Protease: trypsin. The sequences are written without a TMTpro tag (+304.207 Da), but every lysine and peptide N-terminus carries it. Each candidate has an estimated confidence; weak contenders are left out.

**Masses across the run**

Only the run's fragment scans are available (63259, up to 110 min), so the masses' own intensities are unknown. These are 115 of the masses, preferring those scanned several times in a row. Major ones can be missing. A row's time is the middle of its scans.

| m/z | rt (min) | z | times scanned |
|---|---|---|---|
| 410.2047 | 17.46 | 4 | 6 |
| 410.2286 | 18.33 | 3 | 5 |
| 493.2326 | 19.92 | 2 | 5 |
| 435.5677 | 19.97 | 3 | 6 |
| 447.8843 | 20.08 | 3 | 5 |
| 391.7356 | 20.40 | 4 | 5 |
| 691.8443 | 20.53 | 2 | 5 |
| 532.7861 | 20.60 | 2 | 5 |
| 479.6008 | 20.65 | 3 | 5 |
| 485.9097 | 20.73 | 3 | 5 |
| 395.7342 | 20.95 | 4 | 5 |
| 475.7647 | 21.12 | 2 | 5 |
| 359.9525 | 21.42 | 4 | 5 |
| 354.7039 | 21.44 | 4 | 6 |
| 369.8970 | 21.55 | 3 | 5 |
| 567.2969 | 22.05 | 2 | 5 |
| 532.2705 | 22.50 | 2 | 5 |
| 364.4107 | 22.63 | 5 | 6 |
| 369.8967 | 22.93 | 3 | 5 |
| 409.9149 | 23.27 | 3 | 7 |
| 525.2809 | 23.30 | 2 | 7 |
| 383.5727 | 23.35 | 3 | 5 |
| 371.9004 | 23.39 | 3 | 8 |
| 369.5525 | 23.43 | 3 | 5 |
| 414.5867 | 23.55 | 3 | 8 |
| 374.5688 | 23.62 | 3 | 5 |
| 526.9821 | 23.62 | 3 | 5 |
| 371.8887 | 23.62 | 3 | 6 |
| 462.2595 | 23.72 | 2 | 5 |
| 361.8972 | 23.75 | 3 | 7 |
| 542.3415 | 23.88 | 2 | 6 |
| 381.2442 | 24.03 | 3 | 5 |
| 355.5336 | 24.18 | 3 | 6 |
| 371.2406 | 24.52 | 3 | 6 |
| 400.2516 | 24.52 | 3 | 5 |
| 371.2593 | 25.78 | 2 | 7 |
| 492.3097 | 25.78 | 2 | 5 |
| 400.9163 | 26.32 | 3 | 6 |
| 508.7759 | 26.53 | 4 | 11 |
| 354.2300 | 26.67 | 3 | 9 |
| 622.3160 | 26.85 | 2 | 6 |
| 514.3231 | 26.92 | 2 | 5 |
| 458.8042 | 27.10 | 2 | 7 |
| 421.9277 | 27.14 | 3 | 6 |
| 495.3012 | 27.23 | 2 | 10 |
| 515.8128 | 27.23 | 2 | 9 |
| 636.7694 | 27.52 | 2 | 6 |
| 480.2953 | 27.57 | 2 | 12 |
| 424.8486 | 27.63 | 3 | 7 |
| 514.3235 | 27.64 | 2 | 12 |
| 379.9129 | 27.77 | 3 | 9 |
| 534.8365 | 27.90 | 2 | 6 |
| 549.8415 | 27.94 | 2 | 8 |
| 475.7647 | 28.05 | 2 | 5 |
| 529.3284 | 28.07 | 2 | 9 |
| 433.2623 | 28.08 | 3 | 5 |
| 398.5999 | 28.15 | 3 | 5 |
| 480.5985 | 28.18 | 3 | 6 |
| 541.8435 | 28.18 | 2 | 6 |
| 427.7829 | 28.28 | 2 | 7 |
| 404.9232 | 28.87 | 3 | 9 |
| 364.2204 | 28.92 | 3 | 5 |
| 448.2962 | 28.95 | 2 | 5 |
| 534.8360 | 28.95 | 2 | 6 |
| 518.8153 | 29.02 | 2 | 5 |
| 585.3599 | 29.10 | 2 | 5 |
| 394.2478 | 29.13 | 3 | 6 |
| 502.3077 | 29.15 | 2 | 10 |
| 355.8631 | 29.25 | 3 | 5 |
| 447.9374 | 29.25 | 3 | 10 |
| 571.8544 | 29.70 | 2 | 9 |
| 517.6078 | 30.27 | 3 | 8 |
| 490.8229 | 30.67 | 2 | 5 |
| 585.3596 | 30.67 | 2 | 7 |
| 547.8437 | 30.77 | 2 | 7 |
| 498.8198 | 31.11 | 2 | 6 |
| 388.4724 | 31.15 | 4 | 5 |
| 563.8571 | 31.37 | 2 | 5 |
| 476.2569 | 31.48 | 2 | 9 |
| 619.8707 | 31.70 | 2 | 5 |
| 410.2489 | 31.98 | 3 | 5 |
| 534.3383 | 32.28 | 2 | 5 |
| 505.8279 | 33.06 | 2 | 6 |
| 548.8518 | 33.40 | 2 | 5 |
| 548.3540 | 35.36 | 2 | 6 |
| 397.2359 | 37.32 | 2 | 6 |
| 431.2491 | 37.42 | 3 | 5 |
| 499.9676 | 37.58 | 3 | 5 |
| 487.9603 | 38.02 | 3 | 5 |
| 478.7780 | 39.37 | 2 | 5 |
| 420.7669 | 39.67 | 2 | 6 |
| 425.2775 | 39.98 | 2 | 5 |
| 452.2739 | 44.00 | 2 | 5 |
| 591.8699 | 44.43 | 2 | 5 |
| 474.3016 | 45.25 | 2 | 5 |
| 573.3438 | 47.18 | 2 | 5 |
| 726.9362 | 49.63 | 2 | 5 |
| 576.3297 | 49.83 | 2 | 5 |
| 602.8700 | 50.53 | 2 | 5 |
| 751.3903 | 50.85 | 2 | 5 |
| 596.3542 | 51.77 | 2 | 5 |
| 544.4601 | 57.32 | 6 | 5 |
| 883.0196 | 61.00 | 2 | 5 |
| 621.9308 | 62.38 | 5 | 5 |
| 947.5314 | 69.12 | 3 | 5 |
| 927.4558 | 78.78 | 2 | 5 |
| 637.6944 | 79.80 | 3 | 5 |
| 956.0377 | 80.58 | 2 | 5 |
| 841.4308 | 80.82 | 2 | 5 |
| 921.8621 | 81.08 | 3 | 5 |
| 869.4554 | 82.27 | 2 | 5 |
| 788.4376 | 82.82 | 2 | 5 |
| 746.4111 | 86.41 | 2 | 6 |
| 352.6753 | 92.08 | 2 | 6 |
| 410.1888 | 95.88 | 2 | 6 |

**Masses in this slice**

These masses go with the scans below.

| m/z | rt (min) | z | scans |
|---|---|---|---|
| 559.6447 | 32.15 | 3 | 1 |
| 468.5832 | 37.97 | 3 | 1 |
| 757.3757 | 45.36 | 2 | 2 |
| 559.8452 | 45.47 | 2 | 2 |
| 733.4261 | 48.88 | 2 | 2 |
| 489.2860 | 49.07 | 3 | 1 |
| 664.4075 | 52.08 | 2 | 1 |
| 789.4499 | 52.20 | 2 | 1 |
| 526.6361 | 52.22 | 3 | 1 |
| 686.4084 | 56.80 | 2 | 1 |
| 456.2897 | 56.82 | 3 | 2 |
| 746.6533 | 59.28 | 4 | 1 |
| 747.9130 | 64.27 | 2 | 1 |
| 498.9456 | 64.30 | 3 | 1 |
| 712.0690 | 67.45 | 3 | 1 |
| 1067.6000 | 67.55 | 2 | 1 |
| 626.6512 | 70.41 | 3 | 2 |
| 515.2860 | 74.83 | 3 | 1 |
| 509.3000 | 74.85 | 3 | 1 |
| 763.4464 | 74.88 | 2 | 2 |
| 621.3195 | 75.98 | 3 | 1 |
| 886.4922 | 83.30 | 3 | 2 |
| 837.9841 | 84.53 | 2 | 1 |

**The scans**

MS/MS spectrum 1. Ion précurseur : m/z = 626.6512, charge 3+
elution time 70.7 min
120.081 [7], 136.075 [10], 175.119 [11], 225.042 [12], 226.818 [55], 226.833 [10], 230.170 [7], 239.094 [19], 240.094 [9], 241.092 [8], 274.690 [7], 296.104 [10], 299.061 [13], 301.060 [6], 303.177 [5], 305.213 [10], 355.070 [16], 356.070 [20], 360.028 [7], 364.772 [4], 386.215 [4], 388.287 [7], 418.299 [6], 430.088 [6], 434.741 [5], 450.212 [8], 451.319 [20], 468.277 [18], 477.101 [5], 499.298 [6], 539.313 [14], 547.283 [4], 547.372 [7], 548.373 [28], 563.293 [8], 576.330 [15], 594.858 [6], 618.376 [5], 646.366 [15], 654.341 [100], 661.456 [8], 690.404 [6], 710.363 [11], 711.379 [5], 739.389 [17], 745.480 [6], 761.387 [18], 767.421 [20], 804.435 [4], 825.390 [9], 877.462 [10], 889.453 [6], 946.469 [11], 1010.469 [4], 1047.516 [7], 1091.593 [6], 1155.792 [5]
Fragment matches:
120.08	Imm-F
136.08	Imm-Y
175.12	y1
303.18	y2
305.21	tag ion
386.22	y3-CH4SO
450.21	y3
468.28	b1
499.30	y4-CH4SO
539.31	b2
563.29	y4
646.37	y5-CH4SO
654.34	b3
710.36	y5
761.39	y6-CH4SO
767.42	b4
825.39	y6
889.45	y7-CH4SO
946.47	y8-CH4SO
1010.47	y8
1047.52	y9-CH4SO
Candidate: YADITGQDFLM[Oxidation]QR (0.99)

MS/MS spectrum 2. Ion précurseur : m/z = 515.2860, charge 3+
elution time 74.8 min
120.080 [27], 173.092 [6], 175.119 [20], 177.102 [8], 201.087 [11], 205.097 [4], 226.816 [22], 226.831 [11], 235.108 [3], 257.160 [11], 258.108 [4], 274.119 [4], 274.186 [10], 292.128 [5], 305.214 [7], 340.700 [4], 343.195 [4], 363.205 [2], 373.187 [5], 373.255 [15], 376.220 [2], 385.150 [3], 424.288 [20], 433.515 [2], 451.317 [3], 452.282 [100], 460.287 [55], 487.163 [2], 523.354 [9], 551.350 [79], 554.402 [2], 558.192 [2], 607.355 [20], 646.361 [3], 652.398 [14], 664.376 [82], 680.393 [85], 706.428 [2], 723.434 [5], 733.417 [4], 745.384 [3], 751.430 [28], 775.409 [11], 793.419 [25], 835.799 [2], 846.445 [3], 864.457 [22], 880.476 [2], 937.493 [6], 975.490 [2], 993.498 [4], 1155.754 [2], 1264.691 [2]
Fragment matches:
120.08	Imm-F
173.09	int EA-CO
175.12	y1
177.10	int GF-CO
201.09	int EA
205.10	int GF
235.11	int FS
257.16	y2-NH3
258.11	int AEG
274.12	int GFS-H2O
274.19	y2
292.13	int GFS
305.21	tag ion
373.26	y3
424.29	a1
452.28	b1
460.29	y4
523.35	a2
551.35	b2
607.36	y5
646.36	y6-H2O
652.40	a3
664.38	y6
680.39	b3
723.43	a4
733.42	b4-H2O
751.43	b4
775.41	y7-H2O
793.42	y7
846.45	y8-H2O
864.46	y8
880.48	b5
937.49	b6
975.49	y9-H2O
993.50	y9
Candidate: FVEAEGFSVVR (0.99)

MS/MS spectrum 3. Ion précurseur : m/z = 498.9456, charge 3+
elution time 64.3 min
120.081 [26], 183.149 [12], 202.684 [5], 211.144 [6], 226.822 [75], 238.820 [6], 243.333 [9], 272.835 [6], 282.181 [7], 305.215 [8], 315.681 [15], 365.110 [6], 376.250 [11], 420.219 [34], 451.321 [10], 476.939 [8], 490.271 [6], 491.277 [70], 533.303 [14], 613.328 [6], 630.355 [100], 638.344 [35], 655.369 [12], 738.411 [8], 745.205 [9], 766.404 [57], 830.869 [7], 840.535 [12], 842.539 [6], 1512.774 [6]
Fragment matches:
120.08	Imm-F
183.15	int PI-CO
211.14	int PI
282.18	int PIA
305.22	tag ion
315.68	y6++
376.25	b1
420.22	y4
491.28	b2
533.30	y5
613.33	y6-NH3
630.36	y6
638.34	b3
738.41	a4
766.40	b4
Candidate: ADFQVPIASSR (0.99)

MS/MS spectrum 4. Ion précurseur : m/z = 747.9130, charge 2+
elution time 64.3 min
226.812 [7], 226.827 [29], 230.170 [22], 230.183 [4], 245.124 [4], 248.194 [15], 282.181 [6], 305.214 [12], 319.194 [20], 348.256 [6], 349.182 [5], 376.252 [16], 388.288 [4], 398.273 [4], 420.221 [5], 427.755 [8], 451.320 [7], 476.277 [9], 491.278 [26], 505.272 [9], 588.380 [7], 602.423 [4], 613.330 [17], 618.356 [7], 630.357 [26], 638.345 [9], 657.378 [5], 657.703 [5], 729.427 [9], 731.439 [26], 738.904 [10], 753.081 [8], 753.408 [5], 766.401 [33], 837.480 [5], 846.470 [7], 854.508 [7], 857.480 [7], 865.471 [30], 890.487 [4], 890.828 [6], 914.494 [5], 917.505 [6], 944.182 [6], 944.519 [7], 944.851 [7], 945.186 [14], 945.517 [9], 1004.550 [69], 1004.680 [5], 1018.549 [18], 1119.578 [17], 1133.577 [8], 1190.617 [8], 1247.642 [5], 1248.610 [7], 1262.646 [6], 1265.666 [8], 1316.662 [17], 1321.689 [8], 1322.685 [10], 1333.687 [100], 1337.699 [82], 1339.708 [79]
Same neutral mass as scan 3, in a different charge state and at about the same time. The peaks in common include scan 3's b1, b2, b3, b4, y4 and y6.
Fragment matches:
245.12	y2-NH3
282.18	int PIA
305.21	tag ion
348.26	a1
349.18	y3
376.25	b1
420.22	y4
491.28	b2
613.33	y6-NH3
630.36	y6
638.35	b3
729.43	y7
738.90	precursor-H2O++
766.40	b4
837.48	a5
857.48	y8
865.47	b5
944.52	b6-H2O
1004.55	y9
1119.58	y10
Candidate: ADFQVPIASSR (0.99)

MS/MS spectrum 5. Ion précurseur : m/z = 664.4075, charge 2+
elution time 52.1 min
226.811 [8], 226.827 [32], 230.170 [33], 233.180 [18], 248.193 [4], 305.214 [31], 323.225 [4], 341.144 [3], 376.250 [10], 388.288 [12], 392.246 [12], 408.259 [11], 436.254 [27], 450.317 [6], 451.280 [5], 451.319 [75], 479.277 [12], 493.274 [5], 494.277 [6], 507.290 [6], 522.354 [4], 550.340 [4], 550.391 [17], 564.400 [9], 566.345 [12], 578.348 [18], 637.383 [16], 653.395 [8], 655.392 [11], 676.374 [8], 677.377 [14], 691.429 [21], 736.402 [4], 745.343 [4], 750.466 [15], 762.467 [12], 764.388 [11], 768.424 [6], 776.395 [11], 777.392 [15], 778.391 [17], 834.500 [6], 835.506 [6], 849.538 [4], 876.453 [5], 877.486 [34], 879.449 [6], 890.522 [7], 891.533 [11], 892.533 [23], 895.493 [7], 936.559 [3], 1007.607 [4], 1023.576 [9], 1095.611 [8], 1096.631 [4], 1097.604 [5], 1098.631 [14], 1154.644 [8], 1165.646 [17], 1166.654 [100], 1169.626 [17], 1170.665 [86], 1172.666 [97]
Fragment matches:
305.21	tag ion
392.25	b1
451.28	a2
451.32	y1
479.28	b2
566.35	y2
578.35	b3
637.38	y3
691.43	b4
750.47	y4
762.47	b5
849.54	y5
877.49	b6
936.56	y6
Candidate: SSVLADK (0.99)
Probable co-eluting peptide: SGIDMAK (2+), giving y2 522.35, y3 653.40, b4 677.38, y4 768.42, b6 879.45

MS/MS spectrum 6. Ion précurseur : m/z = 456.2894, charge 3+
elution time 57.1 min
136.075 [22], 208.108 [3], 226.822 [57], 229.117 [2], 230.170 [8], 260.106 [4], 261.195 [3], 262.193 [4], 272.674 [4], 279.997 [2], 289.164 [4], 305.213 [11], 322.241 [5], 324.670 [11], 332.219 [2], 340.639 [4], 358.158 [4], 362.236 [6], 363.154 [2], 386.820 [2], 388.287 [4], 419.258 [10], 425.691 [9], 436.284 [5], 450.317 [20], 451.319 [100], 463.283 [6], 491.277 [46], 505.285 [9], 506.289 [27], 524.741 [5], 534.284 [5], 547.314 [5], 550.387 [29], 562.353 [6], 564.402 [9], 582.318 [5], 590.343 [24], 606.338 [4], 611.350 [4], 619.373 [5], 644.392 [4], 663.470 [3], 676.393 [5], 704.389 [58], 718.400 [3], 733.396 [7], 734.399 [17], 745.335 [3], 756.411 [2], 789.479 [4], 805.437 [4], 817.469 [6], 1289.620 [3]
Fragment matches:
229.12	int EV
305.21	tag ion
362.24	b1
451.32	y1
463.28	a2
491.28	b2
550.39	y2
562.35	a3
590.34	b3
663.47	y3
676.39	a4
704.39	b4
789.48	a5
817.47	b5
Candidate: GEVNLVK (0.98)

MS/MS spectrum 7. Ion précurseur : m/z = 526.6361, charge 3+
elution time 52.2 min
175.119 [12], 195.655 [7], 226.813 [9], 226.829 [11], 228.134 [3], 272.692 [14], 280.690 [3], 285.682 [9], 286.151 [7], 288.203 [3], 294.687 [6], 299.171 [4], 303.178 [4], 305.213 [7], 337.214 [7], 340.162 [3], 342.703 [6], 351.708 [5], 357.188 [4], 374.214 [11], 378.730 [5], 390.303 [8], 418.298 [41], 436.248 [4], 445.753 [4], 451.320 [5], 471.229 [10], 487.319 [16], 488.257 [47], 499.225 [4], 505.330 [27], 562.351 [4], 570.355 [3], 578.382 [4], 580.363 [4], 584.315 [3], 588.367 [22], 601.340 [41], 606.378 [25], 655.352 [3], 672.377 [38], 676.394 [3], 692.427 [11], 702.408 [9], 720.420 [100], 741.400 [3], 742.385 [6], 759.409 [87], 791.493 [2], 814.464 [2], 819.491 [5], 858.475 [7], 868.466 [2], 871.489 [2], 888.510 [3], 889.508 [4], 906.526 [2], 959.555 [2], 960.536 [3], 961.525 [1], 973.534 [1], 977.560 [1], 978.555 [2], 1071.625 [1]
Fragment matches:
175.12	y1
228.13	int IN
286.15	y2-NH3
299.17	int AIN
303.18	y2
305.21	tag ion
357.19	y3-NH3
374.21	y3
390.30	a1
418.30	b1
471.23	y4-NH3
487.32	b2-H2O
488.26	y4
505.33	b2
578.38	a3
584.32	y5-NH3
588.37	b3-H2O
601.34	y5
606.38	b3
655.35	y6-NH3
672.38	y6
692.43	a4
702.41	b4-H2O
720.42	b4
741.40	y7-H2O
742.39	y7-NH3
759.41	y7
791.49	a5
819.49	b5
858.48	y8
888.51	b6-H2O
906.53	b6
959.56	b7-H2O
960.54	b7-NH3
977.56	b7
978.56	b7 13C
Candidate: ISTNVSAINAQR (0.99)

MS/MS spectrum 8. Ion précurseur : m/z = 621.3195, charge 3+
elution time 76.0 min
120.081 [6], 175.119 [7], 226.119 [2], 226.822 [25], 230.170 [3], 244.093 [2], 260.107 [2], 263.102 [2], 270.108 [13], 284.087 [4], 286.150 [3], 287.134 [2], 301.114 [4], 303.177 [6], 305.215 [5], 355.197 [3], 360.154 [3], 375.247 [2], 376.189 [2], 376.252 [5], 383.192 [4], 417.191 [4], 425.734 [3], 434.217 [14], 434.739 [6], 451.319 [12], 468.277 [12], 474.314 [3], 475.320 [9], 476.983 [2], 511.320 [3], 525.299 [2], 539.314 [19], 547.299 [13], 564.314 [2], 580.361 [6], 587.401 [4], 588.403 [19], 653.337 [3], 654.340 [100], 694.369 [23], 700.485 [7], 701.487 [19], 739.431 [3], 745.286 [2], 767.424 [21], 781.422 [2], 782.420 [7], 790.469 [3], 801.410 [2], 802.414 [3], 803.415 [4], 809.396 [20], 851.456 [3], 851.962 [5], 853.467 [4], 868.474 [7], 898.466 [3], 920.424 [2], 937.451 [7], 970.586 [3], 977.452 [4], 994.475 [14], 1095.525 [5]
Relative to scan 1, the neutral mass is about 16.00 Da lighter. Recurring here: scan 1's b1, b2, b3, b4, y1 and y2. Moved by the same mass: that scan's y3 to 434.22, y4 to 547.30, y5 to 694.37, y6 to 809.40, y8 to 994.48.
Fragment matches:
120.08	Imm-F
175.12	y1
244.09	int QD
260.11	int MQ
263.10	int DF
286.15	y2-NH3
287.13	int TGQ
301.11	int GQD
303.18	y2
305.22	tag ion
417.19	y3-NH3
434.22	y3
468.28	b1
511.32	a2
539.31	b2
547.30	y4
654.34	b3
694.37	y5
739.43	a4
767.42	b4
809.40	y6
868.47	b5
920.42	y7-NH3
937.45	y7
977.45	y8-NH3
994.48	y8
1095.53	y9
Candidate: YADITGQDFLMQR (0.99)

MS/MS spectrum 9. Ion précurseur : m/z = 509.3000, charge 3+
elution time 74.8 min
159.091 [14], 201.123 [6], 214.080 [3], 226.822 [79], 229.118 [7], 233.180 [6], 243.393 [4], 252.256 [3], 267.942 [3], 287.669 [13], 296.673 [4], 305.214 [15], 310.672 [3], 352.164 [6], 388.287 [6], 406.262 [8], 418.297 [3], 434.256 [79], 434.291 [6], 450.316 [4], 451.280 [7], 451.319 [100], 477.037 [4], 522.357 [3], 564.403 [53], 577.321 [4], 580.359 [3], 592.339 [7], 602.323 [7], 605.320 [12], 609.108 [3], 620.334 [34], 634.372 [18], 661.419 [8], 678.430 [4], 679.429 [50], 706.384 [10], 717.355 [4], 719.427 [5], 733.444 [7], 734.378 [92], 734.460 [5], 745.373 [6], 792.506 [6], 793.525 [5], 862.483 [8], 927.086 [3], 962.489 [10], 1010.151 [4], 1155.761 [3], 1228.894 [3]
Fragment matches:
159.09	Imm-W
201.12	int ID-CO
229.12	int ID
305.21	tag ion
406.26	a1
434.26	b1
434.29	y1-NH3
451.32	y1
564.40	y2
592.34	a2
602.32	b2-H2O
620.33	b2
661.42	y3-H2O
679.43	y3
706.38	a3
717.36	b3-NH3
734.38	b3
792.51	y4
962.49	b5
Candidate: EWNIDLK (0.99)

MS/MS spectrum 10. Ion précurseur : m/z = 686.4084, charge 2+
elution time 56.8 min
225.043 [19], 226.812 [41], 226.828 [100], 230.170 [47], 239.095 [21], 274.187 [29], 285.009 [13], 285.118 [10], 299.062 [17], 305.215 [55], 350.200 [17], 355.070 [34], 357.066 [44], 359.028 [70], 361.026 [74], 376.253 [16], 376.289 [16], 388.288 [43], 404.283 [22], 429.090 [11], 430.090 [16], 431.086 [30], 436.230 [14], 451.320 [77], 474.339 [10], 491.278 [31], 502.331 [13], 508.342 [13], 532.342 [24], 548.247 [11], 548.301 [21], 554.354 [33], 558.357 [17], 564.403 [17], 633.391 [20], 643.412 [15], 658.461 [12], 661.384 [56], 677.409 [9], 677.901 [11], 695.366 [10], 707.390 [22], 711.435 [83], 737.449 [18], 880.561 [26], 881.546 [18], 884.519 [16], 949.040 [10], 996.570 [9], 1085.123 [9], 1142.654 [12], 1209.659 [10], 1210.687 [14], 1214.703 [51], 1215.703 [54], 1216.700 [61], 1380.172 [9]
Fragment matches:
305.22	tag ion
376.25	b1
451.32	y1
491.28	b2
548.30	b3
633.39	a4
661.38	b4
677.41	precursor-H2O++
677.90	precursor-NH3++
711.44	y3
881.55	y5
996.57	y6
Candidate: ADGLPYK (0.65)

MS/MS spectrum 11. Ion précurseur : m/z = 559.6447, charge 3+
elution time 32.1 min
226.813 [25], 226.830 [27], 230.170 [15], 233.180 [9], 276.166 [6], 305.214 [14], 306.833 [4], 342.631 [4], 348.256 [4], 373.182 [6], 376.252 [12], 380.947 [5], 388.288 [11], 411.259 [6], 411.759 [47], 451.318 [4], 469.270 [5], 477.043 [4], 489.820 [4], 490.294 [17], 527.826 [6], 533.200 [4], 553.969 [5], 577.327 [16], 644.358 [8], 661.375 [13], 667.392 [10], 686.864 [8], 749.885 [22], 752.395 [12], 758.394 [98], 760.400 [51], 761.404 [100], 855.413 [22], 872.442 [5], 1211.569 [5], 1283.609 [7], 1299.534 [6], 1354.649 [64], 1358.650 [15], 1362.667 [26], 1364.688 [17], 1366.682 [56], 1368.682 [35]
Fragment matches:
276.17	y2
305.21	tag ion
348.26	a1
373.18	y3-NH3
376.25	b1
411.76	y4++
469.27	y5++
490.29	b2
553.97	precursor-NH3+++
577.33	b3
644.36	b6++
855.41	b5
Candidate: ANSYDKNTR (0.99)

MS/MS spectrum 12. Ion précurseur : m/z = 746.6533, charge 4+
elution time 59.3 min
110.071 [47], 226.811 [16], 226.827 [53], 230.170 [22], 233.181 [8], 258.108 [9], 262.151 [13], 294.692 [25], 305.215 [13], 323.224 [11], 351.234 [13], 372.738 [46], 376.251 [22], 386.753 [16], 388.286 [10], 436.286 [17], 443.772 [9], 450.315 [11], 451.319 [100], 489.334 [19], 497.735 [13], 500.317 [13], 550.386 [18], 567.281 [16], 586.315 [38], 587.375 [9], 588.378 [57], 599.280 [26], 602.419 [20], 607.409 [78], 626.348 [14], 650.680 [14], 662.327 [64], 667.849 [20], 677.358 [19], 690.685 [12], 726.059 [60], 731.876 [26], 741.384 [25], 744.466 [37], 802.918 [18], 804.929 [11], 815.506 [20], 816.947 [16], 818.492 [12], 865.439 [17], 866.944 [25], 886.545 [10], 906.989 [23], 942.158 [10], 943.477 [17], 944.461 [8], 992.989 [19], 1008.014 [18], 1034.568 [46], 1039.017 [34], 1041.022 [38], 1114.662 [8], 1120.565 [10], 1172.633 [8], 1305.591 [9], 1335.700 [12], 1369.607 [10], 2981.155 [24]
Fragment matches:
110.07	Imm-H
305.22	tag ion
372.74	y4++
376.25	b1
443.77	y6++
451.32	y1
489.33	b2
500.32	y7++
550.39	y2
586.32	b8++
602.42	b3
607.41	y3
650.68	y15+++
662.33	b15+++
667.85	b9++
731.88	b10++
744.47	y4
802.92	b12++
815.51	y5
816.95	y13-NH3++
818.49	b5
866.94	b13++
886.55	y6
906.99	y14++
992.99	b15++
1034.57	b7
1041.02	b16-NH3++
1114.66	y8
1120.57	b18++
Candidate: ALLESSEHYQAAQHDLAAHGVK (0.99)

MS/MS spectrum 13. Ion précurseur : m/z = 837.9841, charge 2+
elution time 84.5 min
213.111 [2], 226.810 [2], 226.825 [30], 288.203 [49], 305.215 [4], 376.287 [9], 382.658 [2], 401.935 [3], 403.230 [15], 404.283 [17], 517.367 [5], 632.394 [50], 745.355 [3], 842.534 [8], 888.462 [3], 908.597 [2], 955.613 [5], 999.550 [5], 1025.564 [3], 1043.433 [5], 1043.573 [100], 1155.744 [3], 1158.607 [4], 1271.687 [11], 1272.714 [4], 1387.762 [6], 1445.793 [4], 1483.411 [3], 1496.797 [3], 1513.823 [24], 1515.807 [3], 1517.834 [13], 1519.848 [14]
Fragment matches:
288.20	y2
305.22	tag ion
376.29	a1
403.23	y3
404.28	b1
517.37	b2
632.39	b3
842.53	b5
955.61	b6
1025.56	y9-H2O
1043.57	y9
1158.61	y10
1271.69	y11
1387.76	b10
Candidate: VLDPLLTTDDLR (0.99)

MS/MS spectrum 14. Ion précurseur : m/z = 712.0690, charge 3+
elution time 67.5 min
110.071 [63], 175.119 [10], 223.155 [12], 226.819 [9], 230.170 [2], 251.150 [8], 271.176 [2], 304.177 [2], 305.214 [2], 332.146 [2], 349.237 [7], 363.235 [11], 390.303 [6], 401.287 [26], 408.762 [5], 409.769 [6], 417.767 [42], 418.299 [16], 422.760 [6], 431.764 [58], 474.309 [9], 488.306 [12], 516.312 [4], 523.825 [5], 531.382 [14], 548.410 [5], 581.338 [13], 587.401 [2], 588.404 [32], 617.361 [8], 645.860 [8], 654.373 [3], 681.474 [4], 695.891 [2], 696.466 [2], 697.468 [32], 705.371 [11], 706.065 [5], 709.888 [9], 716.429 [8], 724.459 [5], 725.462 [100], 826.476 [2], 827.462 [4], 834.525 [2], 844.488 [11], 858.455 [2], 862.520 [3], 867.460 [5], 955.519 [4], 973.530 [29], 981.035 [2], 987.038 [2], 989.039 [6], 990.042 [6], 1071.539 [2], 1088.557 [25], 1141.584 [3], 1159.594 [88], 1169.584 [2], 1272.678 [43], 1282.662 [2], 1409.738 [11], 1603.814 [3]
Fragment matches:
110.07	Imm-H
175.12	y1
223.16	int HI-CO
251.15	int HI
271.18	y2-NH3
305.21	tag ion
332.15	int GHH
363.24	b4++
390.30	a1
401.29	y3
418.30	b1
422.76	b5-H2O++
431.76	b5++
488.31	b6++
516.31	y4
523.83	b7++
531.38	b2
581.34	b8++
588.40	b3
617.36	y5
645.86	b9++
697.47	a4
705.37	y12++
706.07	precursor-H2O+++
709.89	b10++
716.43	y6
725.46	b4
826.48	y7-H2O
827.46	y7-NH3
834.53	a5
844.49	y7
858.46	b13-H2O++
862.52	b5
867.46	b13++
955.52	y8-H2O
973.53	y8
1071.54	y9-NH3
1088.56	y9
1141.58	y10-H2O
1159.59	y10
1272.68	y11
1409.74	y12
1603.81	y14
Candidate: LIGHHIADEQVTDILR (0.99)

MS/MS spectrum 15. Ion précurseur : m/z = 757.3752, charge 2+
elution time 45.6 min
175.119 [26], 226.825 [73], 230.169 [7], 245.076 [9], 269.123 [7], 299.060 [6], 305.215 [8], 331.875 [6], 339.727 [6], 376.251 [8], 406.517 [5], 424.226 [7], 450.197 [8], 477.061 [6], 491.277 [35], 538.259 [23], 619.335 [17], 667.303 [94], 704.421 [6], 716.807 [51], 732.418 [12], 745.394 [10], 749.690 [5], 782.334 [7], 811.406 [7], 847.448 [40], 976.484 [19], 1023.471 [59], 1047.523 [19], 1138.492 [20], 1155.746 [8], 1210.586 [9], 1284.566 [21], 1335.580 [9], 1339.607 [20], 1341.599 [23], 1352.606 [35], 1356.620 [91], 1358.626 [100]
Fragment matches:
175.12	y1
245.08	int N[Deamidated]E
305.22	tag ion
376.25	b1
450.20	y3-NH3
491.28	b2
538.26	y4
619.34	b3
667.30	y5
704.42	a4
732.42	b4
782.33	y6
847.45	b5
976.48	b6
1023.47	y8
1047.52	b7
1138.49	y9
1210.59	b8
Candidate: ADQIN[Deamidated]EAYER (0.99)

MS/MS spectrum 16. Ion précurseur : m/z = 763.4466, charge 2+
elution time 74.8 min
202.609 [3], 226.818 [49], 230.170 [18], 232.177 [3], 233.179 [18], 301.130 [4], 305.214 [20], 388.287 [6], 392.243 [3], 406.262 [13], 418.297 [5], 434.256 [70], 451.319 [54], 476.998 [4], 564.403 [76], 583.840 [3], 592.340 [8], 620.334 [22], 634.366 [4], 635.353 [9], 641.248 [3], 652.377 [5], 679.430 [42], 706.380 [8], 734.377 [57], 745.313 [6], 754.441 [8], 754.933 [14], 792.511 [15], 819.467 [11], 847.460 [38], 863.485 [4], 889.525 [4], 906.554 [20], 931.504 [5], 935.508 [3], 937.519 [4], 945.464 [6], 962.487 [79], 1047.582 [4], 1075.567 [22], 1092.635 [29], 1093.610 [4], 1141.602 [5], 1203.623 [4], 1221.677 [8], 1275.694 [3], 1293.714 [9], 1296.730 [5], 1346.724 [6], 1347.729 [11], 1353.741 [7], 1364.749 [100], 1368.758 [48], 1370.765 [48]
The same neutral mass as scan 9, in a different charge state and at about the same time. The peaks in common include that scan's b1, b2, b3, b5, y1, y2, y3 and y4.
Fragment matches:
301.13	int WN
305.21	tag ion
406.26	a1
434.26	b1
451.32	y1
564.40	y2
592.34	a2
620.33	b2
679.43	y3
706.38	a3
734.38	b3
754.44	precursor-H2O++
754.93	precursor-NH3++
792.51	y4
819.47	a4
847.46	b4
889.53	y5-NH3
906.55	y5
945.46	b5-NH3
962.49	b5
1047.58	a6
1075.57	b6
1092.64	y6
Candidate: EWNIDLK (0.99)

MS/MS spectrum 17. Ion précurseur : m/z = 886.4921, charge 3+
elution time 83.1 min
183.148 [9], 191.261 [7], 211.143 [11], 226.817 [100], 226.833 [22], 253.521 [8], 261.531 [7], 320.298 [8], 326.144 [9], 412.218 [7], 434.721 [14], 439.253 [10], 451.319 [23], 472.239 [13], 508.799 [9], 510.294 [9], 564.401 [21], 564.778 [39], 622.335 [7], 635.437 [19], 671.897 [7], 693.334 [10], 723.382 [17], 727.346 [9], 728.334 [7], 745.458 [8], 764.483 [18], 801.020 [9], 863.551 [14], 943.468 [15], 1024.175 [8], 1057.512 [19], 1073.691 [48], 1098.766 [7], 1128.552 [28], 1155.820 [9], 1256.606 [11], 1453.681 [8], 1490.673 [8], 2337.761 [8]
Fragment matches:
439.25	int PIVE
451.32	y1
510.29	int PIVEA
564.40	y2
622.34	b3
635.44	y3
723.38	b4
764.48	y4
863.55	y5
943.47	b6
1057.51	b7
1073.69	y7
1128.55	b8
1256.61	b9
1453.68	b11-H2O
Candidate: SETTYGNAQQSLPIVEALK (0.99)

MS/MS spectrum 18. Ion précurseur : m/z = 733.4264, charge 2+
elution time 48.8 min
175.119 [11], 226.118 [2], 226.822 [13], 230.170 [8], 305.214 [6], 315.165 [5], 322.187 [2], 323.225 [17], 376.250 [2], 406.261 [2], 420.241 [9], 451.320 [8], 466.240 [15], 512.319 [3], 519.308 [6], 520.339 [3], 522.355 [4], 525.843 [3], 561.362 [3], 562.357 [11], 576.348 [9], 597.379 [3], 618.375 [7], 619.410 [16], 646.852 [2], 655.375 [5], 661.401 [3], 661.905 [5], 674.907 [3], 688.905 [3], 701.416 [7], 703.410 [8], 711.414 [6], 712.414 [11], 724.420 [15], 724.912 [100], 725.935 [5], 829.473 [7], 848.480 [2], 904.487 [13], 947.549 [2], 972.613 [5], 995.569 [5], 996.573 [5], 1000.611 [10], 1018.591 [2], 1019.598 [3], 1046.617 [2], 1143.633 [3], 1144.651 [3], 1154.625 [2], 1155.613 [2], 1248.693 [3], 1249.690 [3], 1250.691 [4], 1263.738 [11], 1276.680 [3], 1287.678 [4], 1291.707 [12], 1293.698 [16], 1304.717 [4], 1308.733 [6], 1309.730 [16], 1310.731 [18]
Fragment matches:
175.12	y1
305.21	tag ion
322.19	y2
406.26	b1
466.24	y4
562.36	b2
724.42	precursor-H2O++
724.91	precursor-NH3++
904.49	y8
972.61	a6
1000.61	b6
Candidate: TRPVLEGSFR (0.95)

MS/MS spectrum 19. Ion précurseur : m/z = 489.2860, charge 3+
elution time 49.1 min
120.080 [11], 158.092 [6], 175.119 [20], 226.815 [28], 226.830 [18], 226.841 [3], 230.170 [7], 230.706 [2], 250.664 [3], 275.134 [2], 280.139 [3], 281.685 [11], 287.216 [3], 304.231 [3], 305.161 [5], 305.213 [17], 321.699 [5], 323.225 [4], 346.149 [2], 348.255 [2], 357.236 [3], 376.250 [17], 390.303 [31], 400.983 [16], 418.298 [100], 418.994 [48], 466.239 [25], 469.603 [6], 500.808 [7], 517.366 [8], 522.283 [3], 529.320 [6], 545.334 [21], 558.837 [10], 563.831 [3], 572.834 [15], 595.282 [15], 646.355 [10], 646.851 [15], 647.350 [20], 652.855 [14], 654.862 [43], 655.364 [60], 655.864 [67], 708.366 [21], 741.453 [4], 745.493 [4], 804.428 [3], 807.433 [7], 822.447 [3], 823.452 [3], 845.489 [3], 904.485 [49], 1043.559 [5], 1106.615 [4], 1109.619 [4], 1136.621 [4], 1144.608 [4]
The same neutral mass as scan 18, in a different charge state and at about the same time. The peaks in common include scan 18's y1, y4 and y8.
Fragment matches:
120.08	Imm-F
158.09	y1-NH3
175.12	y1
281.69	b2++
305.16	y2-NH3
305.21	tag ion
321.70	b3-NH3++
466.24	y4
500.81	b6++
522.28	y9-NH3++
529.32	b7++
545.33	b2-NH3
563.83	b8-H2O++
572.83	b8++
595.28	y5
708.37	y6
741.45	b4-NH3
807.43	y7
904.49	y8
1043.56	y9-NH3
Candidate: TRPVLEGSFR (0.99)

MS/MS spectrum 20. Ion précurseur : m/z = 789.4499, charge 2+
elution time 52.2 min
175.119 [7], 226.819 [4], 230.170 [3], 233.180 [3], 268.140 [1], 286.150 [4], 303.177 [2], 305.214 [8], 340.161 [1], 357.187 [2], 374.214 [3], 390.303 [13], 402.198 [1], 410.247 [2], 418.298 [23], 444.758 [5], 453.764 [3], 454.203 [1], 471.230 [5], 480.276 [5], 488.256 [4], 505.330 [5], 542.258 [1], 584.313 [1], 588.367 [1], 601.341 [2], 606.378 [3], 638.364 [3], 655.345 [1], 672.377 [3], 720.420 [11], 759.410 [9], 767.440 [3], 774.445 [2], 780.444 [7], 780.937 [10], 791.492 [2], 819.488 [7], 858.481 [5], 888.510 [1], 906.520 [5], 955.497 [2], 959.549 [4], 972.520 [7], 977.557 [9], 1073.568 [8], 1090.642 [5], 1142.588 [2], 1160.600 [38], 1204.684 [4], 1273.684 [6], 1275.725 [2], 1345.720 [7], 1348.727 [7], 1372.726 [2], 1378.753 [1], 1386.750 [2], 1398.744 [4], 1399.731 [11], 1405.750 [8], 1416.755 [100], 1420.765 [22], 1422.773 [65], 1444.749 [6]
Same neutral mass as scan 7, in a different charge state and at about the same time. The peaks in common include that scan's y1, y2, y3, y4, y5, y6, y7 and y8.
Fragment matches:
175.12	y1
286.15	y2-NH3
303.18	y2
305.21	tag ion
357.19	y3-NH3
374.21	y3
390.30	a1
402.20	int STNV
418.30	b1
471.23	y4-NH3
488.26	y4
505.33	b2
584.31	y5-NH3
588.37	b3-H2O
601.34	y5
606.38	b3
655.35	y6-NH3
672.38	y6
720.42	b4
759.41	y7
780.44	precursor-H2O++
780.94	precursor-NH3++
791.49	a5
819.49	b5
858.48	y8
888.51	b6-H2O
906.52	b6
955.50	y9-NH3
959.55	b7-H2O
972.52	y9
977.56	b7
1073.57	y10
1090.64	b8
1142.59	y11-H2O
1160.60	y11
1204.68	b9
1275.73	b10
1386.75	b11-NH3
Candidate: ISTNVSAINAQR (0.99)

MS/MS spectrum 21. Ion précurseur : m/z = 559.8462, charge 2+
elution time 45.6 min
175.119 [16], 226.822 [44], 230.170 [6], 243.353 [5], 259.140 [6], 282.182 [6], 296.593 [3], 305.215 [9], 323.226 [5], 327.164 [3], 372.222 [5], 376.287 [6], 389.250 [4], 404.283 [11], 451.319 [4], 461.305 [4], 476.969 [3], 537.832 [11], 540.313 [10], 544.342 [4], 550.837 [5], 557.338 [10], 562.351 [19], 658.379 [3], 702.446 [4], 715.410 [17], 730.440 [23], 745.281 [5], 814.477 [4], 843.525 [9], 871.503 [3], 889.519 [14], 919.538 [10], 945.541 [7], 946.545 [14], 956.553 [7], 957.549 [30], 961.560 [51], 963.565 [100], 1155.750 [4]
Fragment matches:
175.12	y1
259.14	y2-NH3
282.18	int PAI
305.22	tag ion
327.16	int GTPA
372.22	y3-NH3
376.29	a1
389.25	y3
404.28	b1
461.31	b2
540.31	y5-NH3
544.34	b3-H2O
550.84	precursor-H2O++
557.34	y5
562.35	b3
702.45	a5
715.41	y7
730.44	b5
843.53	b6
Candidate: VGTPAITR (0.99)

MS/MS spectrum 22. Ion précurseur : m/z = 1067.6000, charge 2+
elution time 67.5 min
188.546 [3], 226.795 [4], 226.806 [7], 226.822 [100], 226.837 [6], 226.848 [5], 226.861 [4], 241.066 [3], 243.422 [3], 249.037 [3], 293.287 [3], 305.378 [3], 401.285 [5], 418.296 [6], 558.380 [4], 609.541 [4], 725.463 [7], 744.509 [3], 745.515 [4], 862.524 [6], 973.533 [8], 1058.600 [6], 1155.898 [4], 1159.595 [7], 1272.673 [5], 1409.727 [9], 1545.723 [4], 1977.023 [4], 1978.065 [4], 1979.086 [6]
The same neutral mass as scan 14, at another charge and at about the same time. The peaks in common include scan 14's b1, b4, b5, y3, y8, y10, y11 and y12.
Fragment matches:
401.29	y3
418.30	b1
725.46	b4
862.52	b5
973.53	y8
1058.60	precursor-H2O++
1159.60	y10
1272.67	y11
1409.73	y12
Candidate: LIGHHIADEQVTDILR (0.90)

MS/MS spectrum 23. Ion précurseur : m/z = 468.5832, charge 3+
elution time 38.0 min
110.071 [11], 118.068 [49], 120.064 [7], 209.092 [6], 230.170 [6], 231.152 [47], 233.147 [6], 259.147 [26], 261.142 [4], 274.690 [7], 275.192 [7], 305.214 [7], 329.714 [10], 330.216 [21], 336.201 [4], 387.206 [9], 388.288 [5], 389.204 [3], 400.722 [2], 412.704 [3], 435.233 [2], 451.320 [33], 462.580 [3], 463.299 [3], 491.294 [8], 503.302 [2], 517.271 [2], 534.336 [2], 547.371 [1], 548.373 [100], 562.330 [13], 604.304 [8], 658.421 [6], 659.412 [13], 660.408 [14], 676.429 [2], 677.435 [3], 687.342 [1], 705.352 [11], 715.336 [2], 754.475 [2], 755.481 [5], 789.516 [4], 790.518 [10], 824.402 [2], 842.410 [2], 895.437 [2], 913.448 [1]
Fragment matches:
110.07	Imm-H
305.21	tag ion
400.72	b4++
412.70	y7-H2O++
435.23	b5-H2O++
462.58	precursor-H2O+++
463.30	a1
491.29	b1
517.27	y4
534.34	a2
562.33	b2
604.30	y5
687.34	y6-H2O
705.35	y6
824.40	y7-H2O
842.41	y7
895.44	y8-H2O
913.45	y8
Candidate: WAHTSVQDR (0.99)

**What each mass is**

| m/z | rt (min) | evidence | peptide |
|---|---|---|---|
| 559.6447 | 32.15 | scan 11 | ANSYDKNTR |
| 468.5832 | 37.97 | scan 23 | WAHTSVQDR |
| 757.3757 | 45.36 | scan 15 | ADQIN[Deamidated]EAYER |
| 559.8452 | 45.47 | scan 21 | VGTPAITR |
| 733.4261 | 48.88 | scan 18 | TRPVLEGSFR |
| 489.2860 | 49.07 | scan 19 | TRPVLEGSFR |
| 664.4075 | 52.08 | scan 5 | SSVLADK |
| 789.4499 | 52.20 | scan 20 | ISTNVSAINAQR |
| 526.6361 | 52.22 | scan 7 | ISTNVSAINAQR |
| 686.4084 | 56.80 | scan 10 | ADGLPYK (uncertain) |
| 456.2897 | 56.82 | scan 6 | GEVNLVK |
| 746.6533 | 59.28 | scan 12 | ALLESSEHYQAAQHDLAAHGVK |
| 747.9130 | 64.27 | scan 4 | ADFQVPIASSR |
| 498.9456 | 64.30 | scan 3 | ADFQVPIASSR |
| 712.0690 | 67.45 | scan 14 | LIGHHIADEQVTDILR |
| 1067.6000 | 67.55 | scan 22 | LIGHHIADEQVTDILR |
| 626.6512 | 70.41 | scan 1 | YADITGQDFLM[Oxidation]QR |
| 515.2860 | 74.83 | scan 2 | FVEAEGFSVVR |
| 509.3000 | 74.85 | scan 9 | EWNIDLK |
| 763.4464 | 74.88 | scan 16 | EWNIDLK |
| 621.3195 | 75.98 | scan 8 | YADITGQDFLMQR |
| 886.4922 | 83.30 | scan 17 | SETTYGNAQQSLPIVEALK |
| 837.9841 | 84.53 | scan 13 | VLDPLLTTDDLR |